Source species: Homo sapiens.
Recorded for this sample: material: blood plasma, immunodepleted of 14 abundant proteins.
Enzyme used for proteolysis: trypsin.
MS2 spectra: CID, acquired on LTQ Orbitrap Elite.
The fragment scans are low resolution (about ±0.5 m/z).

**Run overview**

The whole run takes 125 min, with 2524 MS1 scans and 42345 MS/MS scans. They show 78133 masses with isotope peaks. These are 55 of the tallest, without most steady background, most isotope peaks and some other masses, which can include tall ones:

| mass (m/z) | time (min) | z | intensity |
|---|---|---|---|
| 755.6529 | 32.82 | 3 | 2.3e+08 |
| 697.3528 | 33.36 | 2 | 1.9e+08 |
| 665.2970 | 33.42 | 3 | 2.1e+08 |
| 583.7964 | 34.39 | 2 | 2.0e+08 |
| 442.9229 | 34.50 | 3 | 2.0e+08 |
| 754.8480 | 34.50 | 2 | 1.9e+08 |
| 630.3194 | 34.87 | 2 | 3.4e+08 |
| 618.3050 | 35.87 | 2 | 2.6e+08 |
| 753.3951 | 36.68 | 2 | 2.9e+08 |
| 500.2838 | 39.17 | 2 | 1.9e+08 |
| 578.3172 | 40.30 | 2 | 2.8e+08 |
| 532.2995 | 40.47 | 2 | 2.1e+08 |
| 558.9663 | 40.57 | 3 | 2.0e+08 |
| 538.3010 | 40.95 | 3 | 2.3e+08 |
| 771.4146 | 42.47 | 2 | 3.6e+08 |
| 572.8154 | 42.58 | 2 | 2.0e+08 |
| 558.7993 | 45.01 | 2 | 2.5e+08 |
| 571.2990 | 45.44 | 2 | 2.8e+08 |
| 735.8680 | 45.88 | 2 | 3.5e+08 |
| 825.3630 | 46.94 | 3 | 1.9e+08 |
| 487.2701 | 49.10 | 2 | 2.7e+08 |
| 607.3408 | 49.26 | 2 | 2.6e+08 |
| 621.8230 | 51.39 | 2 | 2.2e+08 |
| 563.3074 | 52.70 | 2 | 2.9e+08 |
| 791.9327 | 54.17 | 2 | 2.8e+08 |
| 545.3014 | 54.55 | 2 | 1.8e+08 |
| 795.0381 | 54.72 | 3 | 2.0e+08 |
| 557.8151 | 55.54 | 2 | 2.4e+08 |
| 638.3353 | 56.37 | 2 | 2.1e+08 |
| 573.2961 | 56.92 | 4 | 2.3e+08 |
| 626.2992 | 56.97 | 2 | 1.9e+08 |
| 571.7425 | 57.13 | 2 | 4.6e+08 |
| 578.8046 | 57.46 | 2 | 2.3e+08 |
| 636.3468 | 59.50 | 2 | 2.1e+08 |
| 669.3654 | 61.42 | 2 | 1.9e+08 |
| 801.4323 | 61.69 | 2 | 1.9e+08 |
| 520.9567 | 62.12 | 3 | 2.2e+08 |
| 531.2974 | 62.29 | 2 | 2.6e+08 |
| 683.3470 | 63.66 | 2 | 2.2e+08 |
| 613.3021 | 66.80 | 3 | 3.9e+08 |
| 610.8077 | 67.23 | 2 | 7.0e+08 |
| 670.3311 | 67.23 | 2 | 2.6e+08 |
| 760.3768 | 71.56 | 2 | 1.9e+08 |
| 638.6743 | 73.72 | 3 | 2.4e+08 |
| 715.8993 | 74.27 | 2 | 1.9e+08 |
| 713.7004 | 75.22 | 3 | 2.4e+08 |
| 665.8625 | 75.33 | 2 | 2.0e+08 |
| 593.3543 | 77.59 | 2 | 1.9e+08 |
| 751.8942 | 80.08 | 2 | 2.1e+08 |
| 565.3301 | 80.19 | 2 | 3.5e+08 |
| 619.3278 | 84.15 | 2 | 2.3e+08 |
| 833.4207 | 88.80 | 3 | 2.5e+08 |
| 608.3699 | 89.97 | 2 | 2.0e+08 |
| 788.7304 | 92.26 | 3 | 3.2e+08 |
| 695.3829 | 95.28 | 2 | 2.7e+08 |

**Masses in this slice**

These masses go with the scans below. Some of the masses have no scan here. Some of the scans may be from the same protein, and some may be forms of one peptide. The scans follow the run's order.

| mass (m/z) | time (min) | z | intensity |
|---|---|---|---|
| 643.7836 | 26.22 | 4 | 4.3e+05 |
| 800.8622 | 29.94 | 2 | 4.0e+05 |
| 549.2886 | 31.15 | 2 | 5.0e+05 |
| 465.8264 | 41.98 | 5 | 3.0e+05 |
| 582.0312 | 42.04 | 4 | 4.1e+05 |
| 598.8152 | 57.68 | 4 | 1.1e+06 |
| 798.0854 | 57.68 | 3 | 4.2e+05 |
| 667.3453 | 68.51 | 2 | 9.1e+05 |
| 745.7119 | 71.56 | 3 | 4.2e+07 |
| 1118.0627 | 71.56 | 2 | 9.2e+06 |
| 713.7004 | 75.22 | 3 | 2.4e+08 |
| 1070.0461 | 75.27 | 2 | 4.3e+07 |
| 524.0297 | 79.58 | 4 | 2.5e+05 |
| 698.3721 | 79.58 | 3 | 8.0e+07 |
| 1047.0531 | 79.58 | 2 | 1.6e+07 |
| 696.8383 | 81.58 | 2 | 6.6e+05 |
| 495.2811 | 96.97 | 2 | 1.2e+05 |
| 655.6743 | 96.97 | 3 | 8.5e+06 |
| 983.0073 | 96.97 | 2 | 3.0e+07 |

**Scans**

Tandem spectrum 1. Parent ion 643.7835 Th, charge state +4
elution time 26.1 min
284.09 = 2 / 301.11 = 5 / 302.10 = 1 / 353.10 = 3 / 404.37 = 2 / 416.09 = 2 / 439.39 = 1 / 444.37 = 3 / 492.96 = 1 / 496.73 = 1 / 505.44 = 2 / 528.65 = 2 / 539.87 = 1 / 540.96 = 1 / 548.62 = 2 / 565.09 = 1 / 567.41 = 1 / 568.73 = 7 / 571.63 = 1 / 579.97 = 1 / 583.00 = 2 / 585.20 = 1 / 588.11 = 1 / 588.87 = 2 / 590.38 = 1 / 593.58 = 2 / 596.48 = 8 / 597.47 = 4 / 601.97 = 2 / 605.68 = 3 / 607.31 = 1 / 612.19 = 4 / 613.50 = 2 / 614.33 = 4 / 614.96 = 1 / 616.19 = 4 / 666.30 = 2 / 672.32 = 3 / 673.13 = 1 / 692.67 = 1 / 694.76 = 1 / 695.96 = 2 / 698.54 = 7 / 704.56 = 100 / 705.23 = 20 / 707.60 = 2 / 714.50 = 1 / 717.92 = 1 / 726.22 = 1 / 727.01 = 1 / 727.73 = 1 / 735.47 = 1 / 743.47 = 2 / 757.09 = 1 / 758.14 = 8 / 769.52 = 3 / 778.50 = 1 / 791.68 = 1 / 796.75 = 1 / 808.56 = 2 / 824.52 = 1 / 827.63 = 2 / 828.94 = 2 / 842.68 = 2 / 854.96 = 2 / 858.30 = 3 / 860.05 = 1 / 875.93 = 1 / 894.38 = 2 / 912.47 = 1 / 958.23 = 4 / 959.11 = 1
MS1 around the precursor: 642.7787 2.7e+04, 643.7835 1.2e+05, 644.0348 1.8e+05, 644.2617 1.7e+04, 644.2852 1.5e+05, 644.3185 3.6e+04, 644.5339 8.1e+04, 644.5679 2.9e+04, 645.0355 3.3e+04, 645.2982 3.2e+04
Fragment matches: 284.09 is b3-18; 614.33 is y10(2+); 704.56 is y18(3+); 958.23 is y16(2+)
Assignment: EGDC[Carbamidomethyl]PVQSGKTWQDC[Carbamidomethyl]EYKDAAK (0.99)

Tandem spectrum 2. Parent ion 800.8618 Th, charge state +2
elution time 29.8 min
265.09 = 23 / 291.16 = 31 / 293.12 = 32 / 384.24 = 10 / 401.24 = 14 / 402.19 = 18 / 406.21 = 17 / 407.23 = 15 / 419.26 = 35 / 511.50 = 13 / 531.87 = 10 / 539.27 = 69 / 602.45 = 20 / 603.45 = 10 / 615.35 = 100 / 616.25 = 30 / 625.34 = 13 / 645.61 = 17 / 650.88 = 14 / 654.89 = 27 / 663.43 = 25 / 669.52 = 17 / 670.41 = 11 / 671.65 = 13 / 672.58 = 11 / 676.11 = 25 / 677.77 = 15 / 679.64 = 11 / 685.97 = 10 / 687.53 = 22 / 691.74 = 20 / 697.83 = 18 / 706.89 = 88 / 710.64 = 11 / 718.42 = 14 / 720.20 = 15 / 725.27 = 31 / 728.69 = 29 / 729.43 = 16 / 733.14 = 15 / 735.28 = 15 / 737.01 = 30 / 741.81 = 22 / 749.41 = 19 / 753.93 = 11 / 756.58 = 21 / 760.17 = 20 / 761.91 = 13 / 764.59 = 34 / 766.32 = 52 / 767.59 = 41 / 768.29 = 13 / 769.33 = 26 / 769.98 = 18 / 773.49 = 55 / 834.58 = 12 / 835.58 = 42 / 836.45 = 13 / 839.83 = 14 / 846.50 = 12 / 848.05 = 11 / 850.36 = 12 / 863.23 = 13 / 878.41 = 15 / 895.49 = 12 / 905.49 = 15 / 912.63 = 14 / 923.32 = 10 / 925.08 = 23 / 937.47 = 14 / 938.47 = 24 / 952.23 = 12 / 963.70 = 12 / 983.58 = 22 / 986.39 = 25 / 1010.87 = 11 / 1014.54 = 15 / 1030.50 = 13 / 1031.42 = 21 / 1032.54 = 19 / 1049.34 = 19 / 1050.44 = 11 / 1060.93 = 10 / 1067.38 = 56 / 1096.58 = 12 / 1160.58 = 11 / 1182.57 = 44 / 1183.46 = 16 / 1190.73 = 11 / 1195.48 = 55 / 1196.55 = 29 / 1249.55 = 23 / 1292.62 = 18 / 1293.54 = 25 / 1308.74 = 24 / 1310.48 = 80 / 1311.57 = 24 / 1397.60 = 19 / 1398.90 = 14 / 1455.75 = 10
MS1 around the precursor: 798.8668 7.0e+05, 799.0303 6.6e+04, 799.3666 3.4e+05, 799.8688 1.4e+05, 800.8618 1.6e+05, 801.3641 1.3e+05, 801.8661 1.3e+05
Fragment matches: 265.09 is a2; 291.16 is y3; 293.12 is b2; 401.24 is y4-18; 402.19 is y4-17; 406.21 is b3; 419.26 is y4; 615.35 is y6; 616.25 is y6 13C; 654.89 is y12(2+); 663.43 is b5; 766.32 is y7; 938.47 is y9; 986.39 is b8; 1067.38 is y10; 1182.57 is b10; 1183.46 is b10 13C; 1195.48 is y11; 1196.55 is y11 13C; 1292.62 is b11-18; 1293.54 is b11-17; 1308.74 is y12; 1310.48 is b11; 1311.57 is b11 13C; 1397.60 is b12
Assignment: YEIKEGDC[Trioxidation]PVQSGK (0.90)

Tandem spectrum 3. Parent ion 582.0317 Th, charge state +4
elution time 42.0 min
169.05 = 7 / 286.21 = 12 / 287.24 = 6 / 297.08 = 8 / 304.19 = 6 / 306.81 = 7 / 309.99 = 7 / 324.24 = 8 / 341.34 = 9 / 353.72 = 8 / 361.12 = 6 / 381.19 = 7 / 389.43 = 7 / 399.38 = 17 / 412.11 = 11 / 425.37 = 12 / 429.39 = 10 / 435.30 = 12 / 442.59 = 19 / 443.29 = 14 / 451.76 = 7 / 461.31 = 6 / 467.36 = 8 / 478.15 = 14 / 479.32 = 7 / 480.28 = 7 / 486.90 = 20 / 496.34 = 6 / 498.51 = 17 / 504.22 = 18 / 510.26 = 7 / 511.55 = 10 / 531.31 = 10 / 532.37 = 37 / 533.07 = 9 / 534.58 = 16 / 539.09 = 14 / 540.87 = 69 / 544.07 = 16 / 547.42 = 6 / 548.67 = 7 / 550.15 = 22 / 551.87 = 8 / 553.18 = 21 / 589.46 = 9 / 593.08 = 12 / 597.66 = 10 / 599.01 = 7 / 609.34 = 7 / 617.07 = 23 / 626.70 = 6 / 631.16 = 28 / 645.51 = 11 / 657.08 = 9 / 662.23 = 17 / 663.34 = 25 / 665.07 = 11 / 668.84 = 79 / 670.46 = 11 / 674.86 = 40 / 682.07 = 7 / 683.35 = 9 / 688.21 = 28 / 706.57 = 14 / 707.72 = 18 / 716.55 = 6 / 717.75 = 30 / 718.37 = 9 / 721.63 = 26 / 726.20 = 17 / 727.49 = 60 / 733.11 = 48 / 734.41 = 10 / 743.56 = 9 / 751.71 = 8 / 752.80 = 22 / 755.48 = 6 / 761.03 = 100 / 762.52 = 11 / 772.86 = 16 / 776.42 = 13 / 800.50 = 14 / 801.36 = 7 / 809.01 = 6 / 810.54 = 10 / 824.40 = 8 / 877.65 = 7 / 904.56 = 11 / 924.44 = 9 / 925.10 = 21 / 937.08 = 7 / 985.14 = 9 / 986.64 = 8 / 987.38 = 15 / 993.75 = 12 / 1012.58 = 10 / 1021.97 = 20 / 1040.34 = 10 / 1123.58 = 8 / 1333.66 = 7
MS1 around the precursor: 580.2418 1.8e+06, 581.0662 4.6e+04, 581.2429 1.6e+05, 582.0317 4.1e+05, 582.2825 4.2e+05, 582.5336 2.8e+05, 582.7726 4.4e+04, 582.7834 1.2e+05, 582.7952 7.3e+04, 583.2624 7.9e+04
Fragment matches: 286.21 is b2-18; 304.19 is b2; 341.34 is y3; 353.72 is y6(2+); 461.31 is y4-17; 478.15 is y4; 532.37 is b4; 540.87 is b14(3+); 593.08 is y11(2+) or y5; 668.84 is y18-18(3+); 674.86 is y18(3+); 683.35 is b12-18(2+); 706.57 is y6; 726.20 is y13(2+); 727.49 is b19(3+); 761.03 is b13(2+); 762.52 is b6; 810.54 is b14(2+); 924.44 is b16(2+) or y8-18; 987.38 is b8-17; 1012.58 is b18-18(2+); 1123.58 is b9-18
Assignment: [Formyl]-FKLDDDLEHQGGHVLDHGHK (0.85); else something else (0.15)

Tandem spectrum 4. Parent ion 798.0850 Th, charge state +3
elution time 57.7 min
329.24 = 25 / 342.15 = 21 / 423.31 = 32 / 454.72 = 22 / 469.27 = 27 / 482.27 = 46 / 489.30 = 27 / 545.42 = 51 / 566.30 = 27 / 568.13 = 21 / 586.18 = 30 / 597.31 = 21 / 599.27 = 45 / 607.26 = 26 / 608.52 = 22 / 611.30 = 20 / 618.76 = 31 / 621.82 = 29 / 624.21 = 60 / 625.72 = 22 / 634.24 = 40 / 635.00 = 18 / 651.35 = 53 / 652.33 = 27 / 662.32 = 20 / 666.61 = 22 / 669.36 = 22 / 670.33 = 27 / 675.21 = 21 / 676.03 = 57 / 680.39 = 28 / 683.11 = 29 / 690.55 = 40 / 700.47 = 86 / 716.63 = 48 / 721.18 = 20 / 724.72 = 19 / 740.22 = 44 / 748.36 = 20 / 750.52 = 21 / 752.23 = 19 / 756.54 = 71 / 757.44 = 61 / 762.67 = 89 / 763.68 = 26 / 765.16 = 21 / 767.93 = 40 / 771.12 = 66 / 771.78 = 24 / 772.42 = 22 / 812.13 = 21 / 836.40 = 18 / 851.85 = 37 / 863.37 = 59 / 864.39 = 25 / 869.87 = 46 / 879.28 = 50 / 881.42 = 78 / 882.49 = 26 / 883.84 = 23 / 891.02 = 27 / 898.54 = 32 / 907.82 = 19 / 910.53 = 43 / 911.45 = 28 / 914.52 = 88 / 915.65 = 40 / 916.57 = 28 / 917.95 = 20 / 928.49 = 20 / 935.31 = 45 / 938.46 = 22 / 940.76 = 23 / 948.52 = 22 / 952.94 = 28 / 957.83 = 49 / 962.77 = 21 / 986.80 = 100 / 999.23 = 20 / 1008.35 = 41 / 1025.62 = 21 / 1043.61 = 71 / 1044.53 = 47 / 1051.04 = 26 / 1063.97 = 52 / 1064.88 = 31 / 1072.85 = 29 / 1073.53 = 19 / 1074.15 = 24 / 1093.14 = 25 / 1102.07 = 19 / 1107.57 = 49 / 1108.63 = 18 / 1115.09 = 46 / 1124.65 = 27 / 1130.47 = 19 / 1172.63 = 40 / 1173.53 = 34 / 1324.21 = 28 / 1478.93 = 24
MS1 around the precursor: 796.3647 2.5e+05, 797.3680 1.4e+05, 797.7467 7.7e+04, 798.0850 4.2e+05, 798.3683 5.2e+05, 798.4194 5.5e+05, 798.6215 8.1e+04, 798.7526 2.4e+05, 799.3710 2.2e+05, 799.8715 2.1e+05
Fragment matches: 482.27 is b4; 599.27 is y5; 611.30 is b11(2+); 662.32 is b6-18; 680.39 is b6; 700.47 is y6; 740.22 is b13(2+); 756.54 is y13(2+); 881.42 is b8; 882.49 is b8 13C; 914.52 is y8; 915.65 is y8 13C; 1043.61 is y9; 1044.53 is y9 13C; 1073.53 is b19(2+); 1107.57 is b10; 1108.63 is b10 13C; 1172.63 is y10; 1173.53 is y10 13C
Assignment: PRDIPTNSPELEETLTHTITK (0.99)

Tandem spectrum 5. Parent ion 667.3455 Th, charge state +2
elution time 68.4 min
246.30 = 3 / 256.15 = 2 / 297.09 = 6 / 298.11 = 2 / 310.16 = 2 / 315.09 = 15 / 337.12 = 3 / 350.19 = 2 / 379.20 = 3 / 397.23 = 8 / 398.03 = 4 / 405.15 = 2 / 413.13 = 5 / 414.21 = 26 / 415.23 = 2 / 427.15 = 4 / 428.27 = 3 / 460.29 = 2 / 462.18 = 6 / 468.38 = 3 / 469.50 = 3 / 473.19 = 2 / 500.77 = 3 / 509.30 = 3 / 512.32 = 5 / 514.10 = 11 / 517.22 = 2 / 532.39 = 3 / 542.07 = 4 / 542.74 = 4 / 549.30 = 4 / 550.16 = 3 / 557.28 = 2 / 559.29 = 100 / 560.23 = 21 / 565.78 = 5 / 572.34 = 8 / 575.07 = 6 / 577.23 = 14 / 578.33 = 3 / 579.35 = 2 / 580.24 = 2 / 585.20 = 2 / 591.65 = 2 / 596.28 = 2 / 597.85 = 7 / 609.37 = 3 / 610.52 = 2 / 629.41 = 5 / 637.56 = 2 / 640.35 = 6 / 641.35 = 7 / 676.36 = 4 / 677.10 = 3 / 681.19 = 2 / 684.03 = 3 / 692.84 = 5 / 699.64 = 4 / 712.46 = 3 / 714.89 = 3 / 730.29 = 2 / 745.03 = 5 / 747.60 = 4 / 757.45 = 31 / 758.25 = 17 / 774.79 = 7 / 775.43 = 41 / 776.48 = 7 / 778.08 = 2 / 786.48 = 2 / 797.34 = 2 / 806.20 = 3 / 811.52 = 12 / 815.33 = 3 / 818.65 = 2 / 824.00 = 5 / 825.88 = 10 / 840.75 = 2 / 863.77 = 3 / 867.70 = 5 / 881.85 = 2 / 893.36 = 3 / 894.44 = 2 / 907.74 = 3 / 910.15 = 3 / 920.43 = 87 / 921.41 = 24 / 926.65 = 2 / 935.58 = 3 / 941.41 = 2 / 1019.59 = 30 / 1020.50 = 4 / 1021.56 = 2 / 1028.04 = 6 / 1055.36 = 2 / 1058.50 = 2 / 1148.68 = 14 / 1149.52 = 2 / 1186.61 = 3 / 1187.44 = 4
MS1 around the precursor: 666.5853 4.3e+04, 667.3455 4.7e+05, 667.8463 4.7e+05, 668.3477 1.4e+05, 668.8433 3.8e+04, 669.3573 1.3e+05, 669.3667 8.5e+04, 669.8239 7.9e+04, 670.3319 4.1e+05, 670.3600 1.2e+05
Fragment matches: 297.09 is b3-18; 315.09 is b3; 397.23 is b4-17; 414.21 is b4; 415.23 is b4 13C; 462.18 is y3; 549.30 is a5; 559.29 is y4; 577.23 is b5; 578.33 is b5 13C; 640.35 is y5-18; 641.35 is y5-17; 676.36 is b6; 757.45 is y6; 775.43 is b7; 776.48 is b7 13C; 920.43 is y7; 921.41 is y7 13C; 1019.59 is y8; 1020.50 is y8 13C; 1058.50 is b9; 1148.68 is y9; 1149.52 is y9 13C
Assignment: NAEVYVVPWEK (0.99)

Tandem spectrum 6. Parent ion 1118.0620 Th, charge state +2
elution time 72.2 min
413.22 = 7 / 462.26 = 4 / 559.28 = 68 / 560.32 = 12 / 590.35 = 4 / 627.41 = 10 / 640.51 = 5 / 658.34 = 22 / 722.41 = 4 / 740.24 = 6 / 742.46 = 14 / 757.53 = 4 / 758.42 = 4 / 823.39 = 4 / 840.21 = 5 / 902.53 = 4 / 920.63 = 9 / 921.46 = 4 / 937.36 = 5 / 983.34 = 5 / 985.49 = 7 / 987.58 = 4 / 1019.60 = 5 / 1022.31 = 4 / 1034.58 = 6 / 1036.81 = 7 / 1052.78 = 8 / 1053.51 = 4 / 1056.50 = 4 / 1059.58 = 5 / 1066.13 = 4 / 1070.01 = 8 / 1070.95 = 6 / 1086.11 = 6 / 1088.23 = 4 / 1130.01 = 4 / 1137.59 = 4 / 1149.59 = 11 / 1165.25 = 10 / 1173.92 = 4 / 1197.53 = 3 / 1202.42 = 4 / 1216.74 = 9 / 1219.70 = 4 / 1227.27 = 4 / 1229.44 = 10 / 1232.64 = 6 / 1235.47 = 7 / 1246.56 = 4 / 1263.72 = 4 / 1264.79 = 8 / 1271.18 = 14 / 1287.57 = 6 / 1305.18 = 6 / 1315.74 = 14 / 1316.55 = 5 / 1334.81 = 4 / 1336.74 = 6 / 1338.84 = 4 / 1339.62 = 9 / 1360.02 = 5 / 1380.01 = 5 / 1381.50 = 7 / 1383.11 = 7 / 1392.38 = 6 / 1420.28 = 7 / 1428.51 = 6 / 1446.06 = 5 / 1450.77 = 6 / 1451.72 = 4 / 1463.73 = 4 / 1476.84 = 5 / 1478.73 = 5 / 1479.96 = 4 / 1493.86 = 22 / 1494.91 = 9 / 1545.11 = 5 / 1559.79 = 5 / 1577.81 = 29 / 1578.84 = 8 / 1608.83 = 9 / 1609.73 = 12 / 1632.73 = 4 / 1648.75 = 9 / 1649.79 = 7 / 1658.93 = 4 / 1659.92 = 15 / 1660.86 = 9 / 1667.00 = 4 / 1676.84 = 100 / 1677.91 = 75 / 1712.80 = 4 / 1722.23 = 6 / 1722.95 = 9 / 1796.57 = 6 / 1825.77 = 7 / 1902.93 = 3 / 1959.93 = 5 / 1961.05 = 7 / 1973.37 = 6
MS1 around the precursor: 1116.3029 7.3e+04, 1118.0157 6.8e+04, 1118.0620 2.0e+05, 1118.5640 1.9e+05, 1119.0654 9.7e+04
Relative to scan 5, the neutral mass is about 901.43 Da heavier. The peaks in common include that scan's y3, y4, y6, y7 and y8. Shifted by that mass: that scan's b3 to 1216.74 (b11 here), b4 to 1315.74 (b12 here), b5 to 1478.73 (b13 here), b6 to 1577.81 (b14 here), b7 to 1676.84 (b15 here).
Fragment matches: 462.26 is y3; 559.28 is y4; 560.32 is y4 13C; 627.41 is b6; 658.34 is y5; 742.46 is b7; 757.53 is y6; 920.63 is y7; 921.46 is y7 13C; 1019.60 is y8; 1059.58 is a10; 1216.74 is b11; 1219.70 is y10; 1315.74 is b12; 1316.55 is b12 13C; 1450.77 is a13; 1478.73 is b13; 1493.86 is y12; 1494.91 is y12 13C; 1559.79 is b14-18; 1577.81 is b14; 1578.84 is b14 13C; 1608.83 is y13; 1658.93 is b15-18; 1659.92 is b15-17; 1660.86 is b15-17 13C; 1676.84 is b15; 1677.91 is b15 13C; 1959.93 is b17; 1961.05 is b17 13C
Assignment: KLGQSLDC[Carbamidomethyl]NAEVYVVPWEK (0.99)

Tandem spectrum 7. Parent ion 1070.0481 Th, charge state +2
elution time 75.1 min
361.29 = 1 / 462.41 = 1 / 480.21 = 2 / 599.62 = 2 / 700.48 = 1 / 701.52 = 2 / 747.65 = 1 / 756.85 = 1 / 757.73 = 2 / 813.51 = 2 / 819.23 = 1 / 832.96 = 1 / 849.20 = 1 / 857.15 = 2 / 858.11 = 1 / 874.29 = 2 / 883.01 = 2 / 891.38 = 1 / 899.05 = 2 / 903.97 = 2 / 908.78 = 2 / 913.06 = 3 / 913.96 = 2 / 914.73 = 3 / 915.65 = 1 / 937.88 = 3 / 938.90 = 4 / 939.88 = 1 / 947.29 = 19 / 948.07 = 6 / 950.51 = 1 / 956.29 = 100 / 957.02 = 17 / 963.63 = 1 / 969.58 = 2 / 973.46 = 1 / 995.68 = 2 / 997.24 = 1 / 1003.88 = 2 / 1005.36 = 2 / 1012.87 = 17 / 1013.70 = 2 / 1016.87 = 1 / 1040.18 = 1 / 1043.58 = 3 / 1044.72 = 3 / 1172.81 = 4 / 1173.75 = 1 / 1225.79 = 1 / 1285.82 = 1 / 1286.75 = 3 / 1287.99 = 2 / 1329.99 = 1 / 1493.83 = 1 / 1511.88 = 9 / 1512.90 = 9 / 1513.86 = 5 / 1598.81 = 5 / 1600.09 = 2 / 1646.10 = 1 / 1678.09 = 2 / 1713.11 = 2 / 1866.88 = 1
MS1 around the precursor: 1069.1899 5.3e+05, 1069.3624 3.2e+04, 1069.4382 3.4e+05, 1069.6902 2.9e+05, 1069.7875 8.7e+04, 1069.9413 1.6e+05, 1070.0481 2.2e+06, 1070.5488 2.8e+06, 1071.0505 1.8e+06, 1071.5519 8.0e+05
Relative to scan 4, this peptide measures about 253.15 Da lighter. The peaks in common include scan 4's y5, y8, y9 and y10.
Fragment matches: 599.62 is y5; 813.51 is y7; 857.15 is y15(2+); 914.73 is y8; 915.65 is y8 13C; 947.29 is y17-18(2+); 956.29 is y17(2+); 1012.87 is y18(2+); 1043.58 is y9; 1172.81 is y10; 1173.75 is y10 13C; 1511.88 is y13; 1512.90 is y13 13C; 1598.81 is y14
Assignment: DIPTNSPELEETLTHTITK (0.99)

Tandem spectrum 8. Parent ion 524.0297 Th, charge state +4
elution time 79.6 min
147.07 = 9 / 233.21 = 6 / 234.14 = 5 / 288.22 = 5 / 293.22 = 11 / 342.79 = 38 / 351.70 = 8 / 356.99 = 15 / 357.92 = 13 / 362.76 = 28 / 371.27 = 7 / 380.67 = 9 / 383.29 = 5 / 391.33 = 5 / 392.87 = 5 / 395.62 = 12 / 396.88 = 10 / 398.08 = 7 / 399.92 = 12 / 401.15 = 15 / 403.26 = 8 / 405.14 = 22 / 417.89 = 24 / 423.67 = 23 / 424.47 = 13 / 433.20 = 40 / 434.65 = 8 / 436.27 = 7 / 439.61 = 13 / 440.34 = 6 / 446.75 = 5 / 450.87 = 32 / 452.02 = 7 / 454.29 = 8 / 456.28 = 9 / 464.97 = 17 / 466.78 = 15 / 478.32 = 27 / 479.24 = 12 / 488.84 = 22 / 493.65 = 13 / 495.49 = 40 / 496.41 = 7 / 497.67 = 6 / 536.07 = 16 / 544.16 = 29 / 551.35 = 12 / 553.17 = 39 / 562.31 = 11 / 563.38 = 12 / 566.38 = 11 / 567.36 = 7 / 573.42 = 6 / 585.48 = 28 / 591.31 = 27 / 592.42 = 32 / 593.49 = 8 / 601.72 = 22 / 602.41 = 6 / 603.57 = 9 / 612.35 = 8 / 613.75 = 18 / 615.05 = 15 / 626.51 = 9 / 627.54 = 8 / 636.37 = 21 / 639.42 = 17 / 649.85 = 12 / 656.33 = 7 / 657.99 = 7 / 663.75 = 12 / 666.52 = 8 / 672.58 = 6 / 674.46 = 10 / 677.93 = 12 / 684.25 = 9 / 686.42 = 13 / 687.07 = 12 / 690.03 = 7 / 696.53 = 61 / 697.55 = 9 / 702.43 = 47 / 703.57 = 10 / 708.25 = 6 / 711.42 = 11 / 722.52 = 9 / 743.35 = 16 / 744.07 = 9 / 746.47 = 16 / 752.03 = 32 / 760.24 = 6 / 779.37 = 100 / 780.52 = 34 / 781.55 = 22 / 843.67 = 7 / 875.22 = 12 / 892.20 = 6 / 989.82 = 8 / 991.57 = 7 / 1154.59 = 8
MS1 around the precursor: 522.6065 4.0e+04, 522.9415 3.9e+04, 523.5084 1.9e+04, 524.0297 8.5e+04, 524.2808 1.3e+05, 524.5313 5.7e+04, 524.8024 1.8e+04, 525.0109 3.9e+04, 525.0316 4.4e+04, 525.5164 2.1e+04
Fragment matches: 147.07 is y1; 351.70 is b6(2+); 391.33 is y3; 405.14 is b3; 446.75 is y8(2+); 478.32 is y4; 488.84 is b8(2+); 495.49 is y9(2+); 553.17 is b9(2+); 573.42 is y5-18; 591.31 is y5; 592.42 is b10-18(2+); 601.72 is b10(2+); 639.42 is y11(2+); 657.99 is b11(2+); 686.42 is b12(2+); 696.53 is y12(2+); 702.43 is b6; 703.57 is b6 13C; 722.52 is y6; 752.03 is b13(2+); 779.37 is y7; 780.52 is y7 13C
Assignment: KIYPTVNC[Carbamidomethyl]QPLGMISLMK (0.99)

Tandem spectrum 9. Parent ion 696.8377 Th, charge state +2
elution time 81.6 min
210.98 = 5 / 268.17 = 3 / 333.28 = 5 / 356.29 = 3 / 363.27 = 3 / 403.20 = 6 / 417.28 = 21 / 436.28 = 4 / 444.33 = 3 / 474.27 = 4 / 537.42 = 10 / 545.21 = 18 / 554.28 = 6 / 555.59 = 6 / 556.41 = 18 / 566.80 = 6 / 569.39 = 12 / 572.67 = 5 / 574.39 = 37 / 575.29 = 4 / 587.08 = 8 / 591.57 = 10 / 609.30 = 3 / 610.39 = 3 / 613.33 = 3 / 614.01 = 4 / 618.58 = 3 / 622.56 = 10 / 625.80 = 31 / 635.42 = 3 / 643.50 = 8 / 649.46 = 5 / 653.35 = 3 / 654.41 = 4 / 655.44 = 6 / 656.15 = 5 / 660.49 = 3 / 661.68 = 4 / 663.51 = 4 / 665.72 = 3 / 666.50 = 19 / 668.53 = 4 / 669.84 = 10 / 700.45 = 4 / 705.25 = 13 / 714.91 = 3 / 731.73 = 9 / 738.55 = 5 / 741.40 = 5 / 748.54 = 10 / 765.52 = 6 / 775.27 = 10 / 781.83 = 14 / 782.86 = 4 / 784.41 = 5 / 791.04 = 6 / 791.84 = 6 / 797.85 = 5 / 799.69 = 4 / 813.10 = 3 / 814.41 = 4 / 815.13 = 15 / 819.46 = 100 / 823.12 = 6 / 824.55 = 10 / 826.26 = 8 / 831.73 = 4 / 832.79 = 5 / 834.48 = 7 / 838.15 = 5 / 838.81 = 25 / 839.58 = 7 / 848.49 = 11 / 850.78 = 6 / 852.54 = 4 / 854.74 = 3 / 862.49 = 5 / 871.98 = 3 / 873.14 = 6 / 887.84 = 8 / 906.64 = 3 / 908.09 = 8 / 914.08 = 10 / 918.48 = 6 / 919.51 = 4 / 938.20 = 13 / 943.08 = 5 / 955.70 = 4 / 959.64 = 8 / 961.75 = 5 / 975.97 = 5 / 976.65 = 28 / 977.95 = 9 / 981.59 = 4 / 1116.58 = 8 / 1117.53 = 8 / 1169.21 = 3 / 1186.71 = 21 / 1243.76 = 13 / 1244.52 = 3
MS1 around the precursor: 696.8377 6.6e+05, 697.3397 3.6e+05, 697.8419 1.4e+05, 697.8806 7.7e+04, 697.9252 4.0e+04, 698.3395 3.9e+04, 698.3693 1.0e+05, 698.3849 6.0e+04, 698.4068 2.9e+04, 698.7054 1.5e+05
Fragment matches: 356.29 is b3-18; 417.28 is y4; 545.21 is y5; 556.41 is b5-18; 574.39 is b5; 575.29 is b5 13C; 660.49 is a6; 705.25 is y6; 819.46 is y7; 848.49 is b7; 918.48 is y8; 919.51 is y8 13C; 976.65 is b8; 1116.58 is y10; 1186.71 is b10; 1243.76 is b11
Assignment: IYPTVNC[Carbamidomethyl]QPLGM (0.99)

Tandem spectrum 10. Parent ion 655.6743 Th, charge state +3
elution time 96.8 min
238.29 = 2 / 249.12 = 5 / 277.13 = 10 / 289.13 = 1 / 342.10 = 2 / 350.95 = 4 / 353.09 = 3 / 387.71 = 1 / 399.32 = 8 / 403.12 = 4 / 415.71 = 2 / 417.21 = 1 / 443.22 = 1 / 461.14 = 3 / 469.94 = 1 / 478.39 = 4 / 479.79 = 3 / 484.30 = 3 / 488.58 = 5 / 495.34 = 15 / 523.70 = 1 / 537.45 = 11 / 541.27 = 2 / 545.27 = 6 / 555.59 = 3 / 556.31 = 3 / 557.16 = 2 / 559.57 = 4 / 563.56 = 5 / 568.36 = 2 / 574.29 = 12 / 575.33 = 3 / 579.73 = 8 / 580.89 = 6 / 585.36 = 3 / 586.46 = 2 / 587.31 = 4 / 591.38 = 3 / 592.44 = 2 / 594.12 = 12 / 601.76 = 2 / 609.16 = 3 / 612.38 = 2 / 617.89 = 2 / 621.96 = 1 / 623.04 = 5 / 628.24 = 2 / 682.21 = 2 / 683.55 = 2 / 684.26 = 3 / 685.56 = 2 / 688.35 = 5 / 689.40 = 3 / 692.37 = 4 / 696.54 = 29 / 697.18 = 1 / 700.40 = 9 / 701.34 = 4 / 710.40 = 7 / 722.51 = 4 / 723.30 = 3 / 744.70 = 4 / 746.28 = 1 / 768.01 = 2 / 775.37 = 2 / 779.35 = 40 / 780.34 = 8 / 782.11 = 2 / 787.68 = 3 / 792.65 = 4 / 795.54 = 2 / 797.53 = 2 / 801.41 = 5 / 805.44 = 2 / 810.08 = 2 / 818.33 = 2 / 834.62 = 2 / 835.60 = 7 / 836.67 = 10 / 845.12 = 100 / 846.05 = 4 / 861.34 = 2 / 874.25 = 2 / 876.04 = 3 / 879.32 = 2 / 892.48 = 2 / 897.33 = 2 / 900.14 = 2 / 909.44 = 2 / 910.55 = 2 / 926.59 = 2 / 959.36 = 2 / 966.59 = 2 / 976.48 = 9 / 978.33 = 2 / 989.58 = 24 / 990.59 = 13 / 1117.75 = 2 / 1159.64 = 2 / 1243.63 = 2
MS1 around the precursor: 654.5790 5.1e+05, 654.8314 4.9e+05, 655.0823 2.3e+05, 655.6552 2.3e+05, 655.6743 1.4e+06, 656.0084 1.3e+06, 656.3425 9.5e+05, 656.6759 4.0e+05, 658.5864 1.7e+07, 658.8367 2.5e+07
Against scan 8, this peptide measures about 128.09 Da lighter. Recurring here: scan 8's y4, y5, y6, y7, y9(2+) and y12(2+). Shifted by that mass, divided by the ion's charge: that scan's b3 to 277.13 (b2 here), b6 to 574.29 (b5 here), b10(2+) to 537.45 (b9(2+) here), b11(2+) to 594.12 (b10(2+) here).
Fragment matches: 249.12 is a2; 277.13 is b2; 478.39 is y4; 495.34 is y9(2+); 537.45 is b9(2+); 556.31 is b5-18; 557.16 is b5-18 13C; 574.29 is b5; 575.33 is b5 13C; 591.38 is y5; 594.12 is b10(2+); 688.35 is b6; 696.54 is y12(2+); 722.51 is y6; 779.35 is y7; 780.34 is y7 13C; 845.12 is y15(2+); 892.48 is y8; 959.36 is b8-17; 976.48 is b8; 989.58 is y9; 990.59 is y9 13C; 1243.63 is b11
Assignment: IYPTVNC[Carbamidomethyl]QPLGMISLMK (0.99)

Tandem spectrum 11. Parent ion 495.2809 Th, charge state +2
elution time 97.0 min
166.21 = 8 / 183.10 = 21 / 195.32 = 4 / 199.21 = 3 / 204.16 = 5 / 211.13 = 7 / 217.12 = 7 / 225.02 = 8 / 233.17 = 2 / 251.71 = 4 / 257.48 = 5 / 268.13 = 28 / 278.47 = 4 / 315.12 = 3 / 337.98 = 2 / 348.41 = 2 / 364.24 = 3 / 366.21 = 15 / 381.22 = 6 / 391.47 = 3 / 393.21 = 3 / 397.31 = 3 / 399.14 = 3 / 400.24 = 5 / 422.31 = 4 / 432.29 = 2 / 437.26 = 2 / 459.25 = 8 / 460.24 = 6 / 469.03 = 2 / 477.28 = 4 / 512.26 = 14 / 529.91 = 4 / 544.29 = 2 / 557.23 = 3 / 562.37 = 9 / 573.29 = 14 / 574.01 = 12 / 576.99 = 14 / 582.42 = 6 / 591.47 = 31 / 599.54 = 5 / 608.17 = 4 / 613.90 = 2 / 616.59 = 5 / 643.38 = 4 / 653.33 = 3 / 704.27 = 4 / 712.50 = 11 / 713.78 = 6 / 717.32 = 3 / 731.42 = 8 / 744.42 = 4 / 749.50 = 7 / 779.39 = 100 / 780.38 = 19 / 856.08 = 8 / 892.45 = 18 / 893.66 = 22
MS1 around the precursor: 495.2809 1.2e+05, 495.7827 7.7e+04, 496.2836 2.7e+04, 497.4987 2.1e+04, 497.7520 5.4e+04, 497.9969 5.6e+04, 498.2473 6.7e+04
Relative to scan 10, this peptide measures about 975.45 Da lighter. The two peak together, so the shorter may have broken off the longer in the ion source. The peaks in common include that scan's y5, y7 and y8. Moved by the same mass: that scan's b11 to 268.13 (b3 here).
Fragment matches: 183.10 is a2; 211.13 is b2; 268.13 is b3; 381.22 is b4-18; 399.14 is b4; 512.26 is b5; 573.29 is y5-18; 591.47 is y5; 704.27 is y6-18; 712.50 is b7; 779.39 is y7; 780.38 is y7 13C; 892.45 is y8
Assignment: PLGMISLMK (0.99)

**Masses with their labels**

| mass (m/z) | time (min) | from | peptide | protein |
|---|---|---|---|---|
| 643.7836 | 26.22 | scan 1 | EGDC[Carbamidomethyl]PVQSGKTWQDC[Carbamidomethyl]EYKDAAK | KNG1 |
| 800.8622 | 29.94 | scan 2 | YEIKEGDC[Trioxidation]PVQSGK | KNG1 |
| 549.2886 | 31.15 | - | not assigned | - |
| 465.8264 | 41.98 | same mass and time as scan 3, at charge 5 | [Formyl]-FKLDDDLEHQGGHVLDHGHK | KNG1 |
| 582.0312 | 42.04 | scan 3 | [Formyl]-FKLDDDLEHQGGHVLDHGHK | KNG1 |
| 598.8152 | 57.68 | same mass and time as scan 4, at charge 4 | PRDIPTNSPELEETLTHTITK | KNG1 |
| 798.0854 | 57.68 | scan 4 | PRDIPTNSPELEETLTHTITK | KNG1 |
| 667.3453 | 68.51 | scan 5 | NAEVYVVPWEK | KNG1 |
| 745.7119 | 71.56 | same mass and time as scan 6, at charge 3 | KLGQSLDC[Carbamidomethyl]NAEVYVVPWEK | KNG1 |
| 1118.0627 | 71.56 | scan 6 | KLGQSLDC[Carbamidomethyl]NAEVYVVPWEK | KNG1 |
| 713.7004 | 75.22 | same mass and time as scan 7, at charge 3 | DIPTNSPELEETLTHTITK | KNG1 |
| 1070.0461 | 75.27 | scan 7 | DIPTNSPELEETLTHTITK | KNG1 |
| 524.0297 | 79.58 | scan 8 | KIYPTVNC[Carbamidomethyl]QPLGMISLMK | KNG1 |
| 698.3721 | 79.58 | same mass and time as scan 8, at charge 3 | KIYPTVNC[Carbamidomethyl]QPLGMISLMK | KNG1 |
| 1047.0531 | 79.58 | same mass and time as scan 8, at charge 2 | KIYPTVNC[Carbamidomethyl]QPLGMISLMK | KNG1 |
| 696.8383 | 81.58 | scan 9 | IYPTVNC[Carbamidomethyl]QPLGM | KNG1 |
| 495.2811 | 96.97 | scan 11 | PLGMISLMK | KNG1 |
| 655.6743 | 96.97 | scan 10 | IYPTVNC[Carbamidomethyl]QPLGMISLMK | KNG1 |
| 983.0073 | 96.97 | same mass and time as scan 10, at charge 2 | IYPTVNC[Carbamidomethyl]QPLGMISLMK | KNG1 |

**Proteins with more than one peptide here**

- Scans 1, 2, 3, 4, 5, 6, 7, 8, 9, 10 and 11: 11 peptides of Kininogen-1 (KNG1, P01042). These scans cover residues 76-101, 268-288, 344-380 and 477-496 of its 644 residues.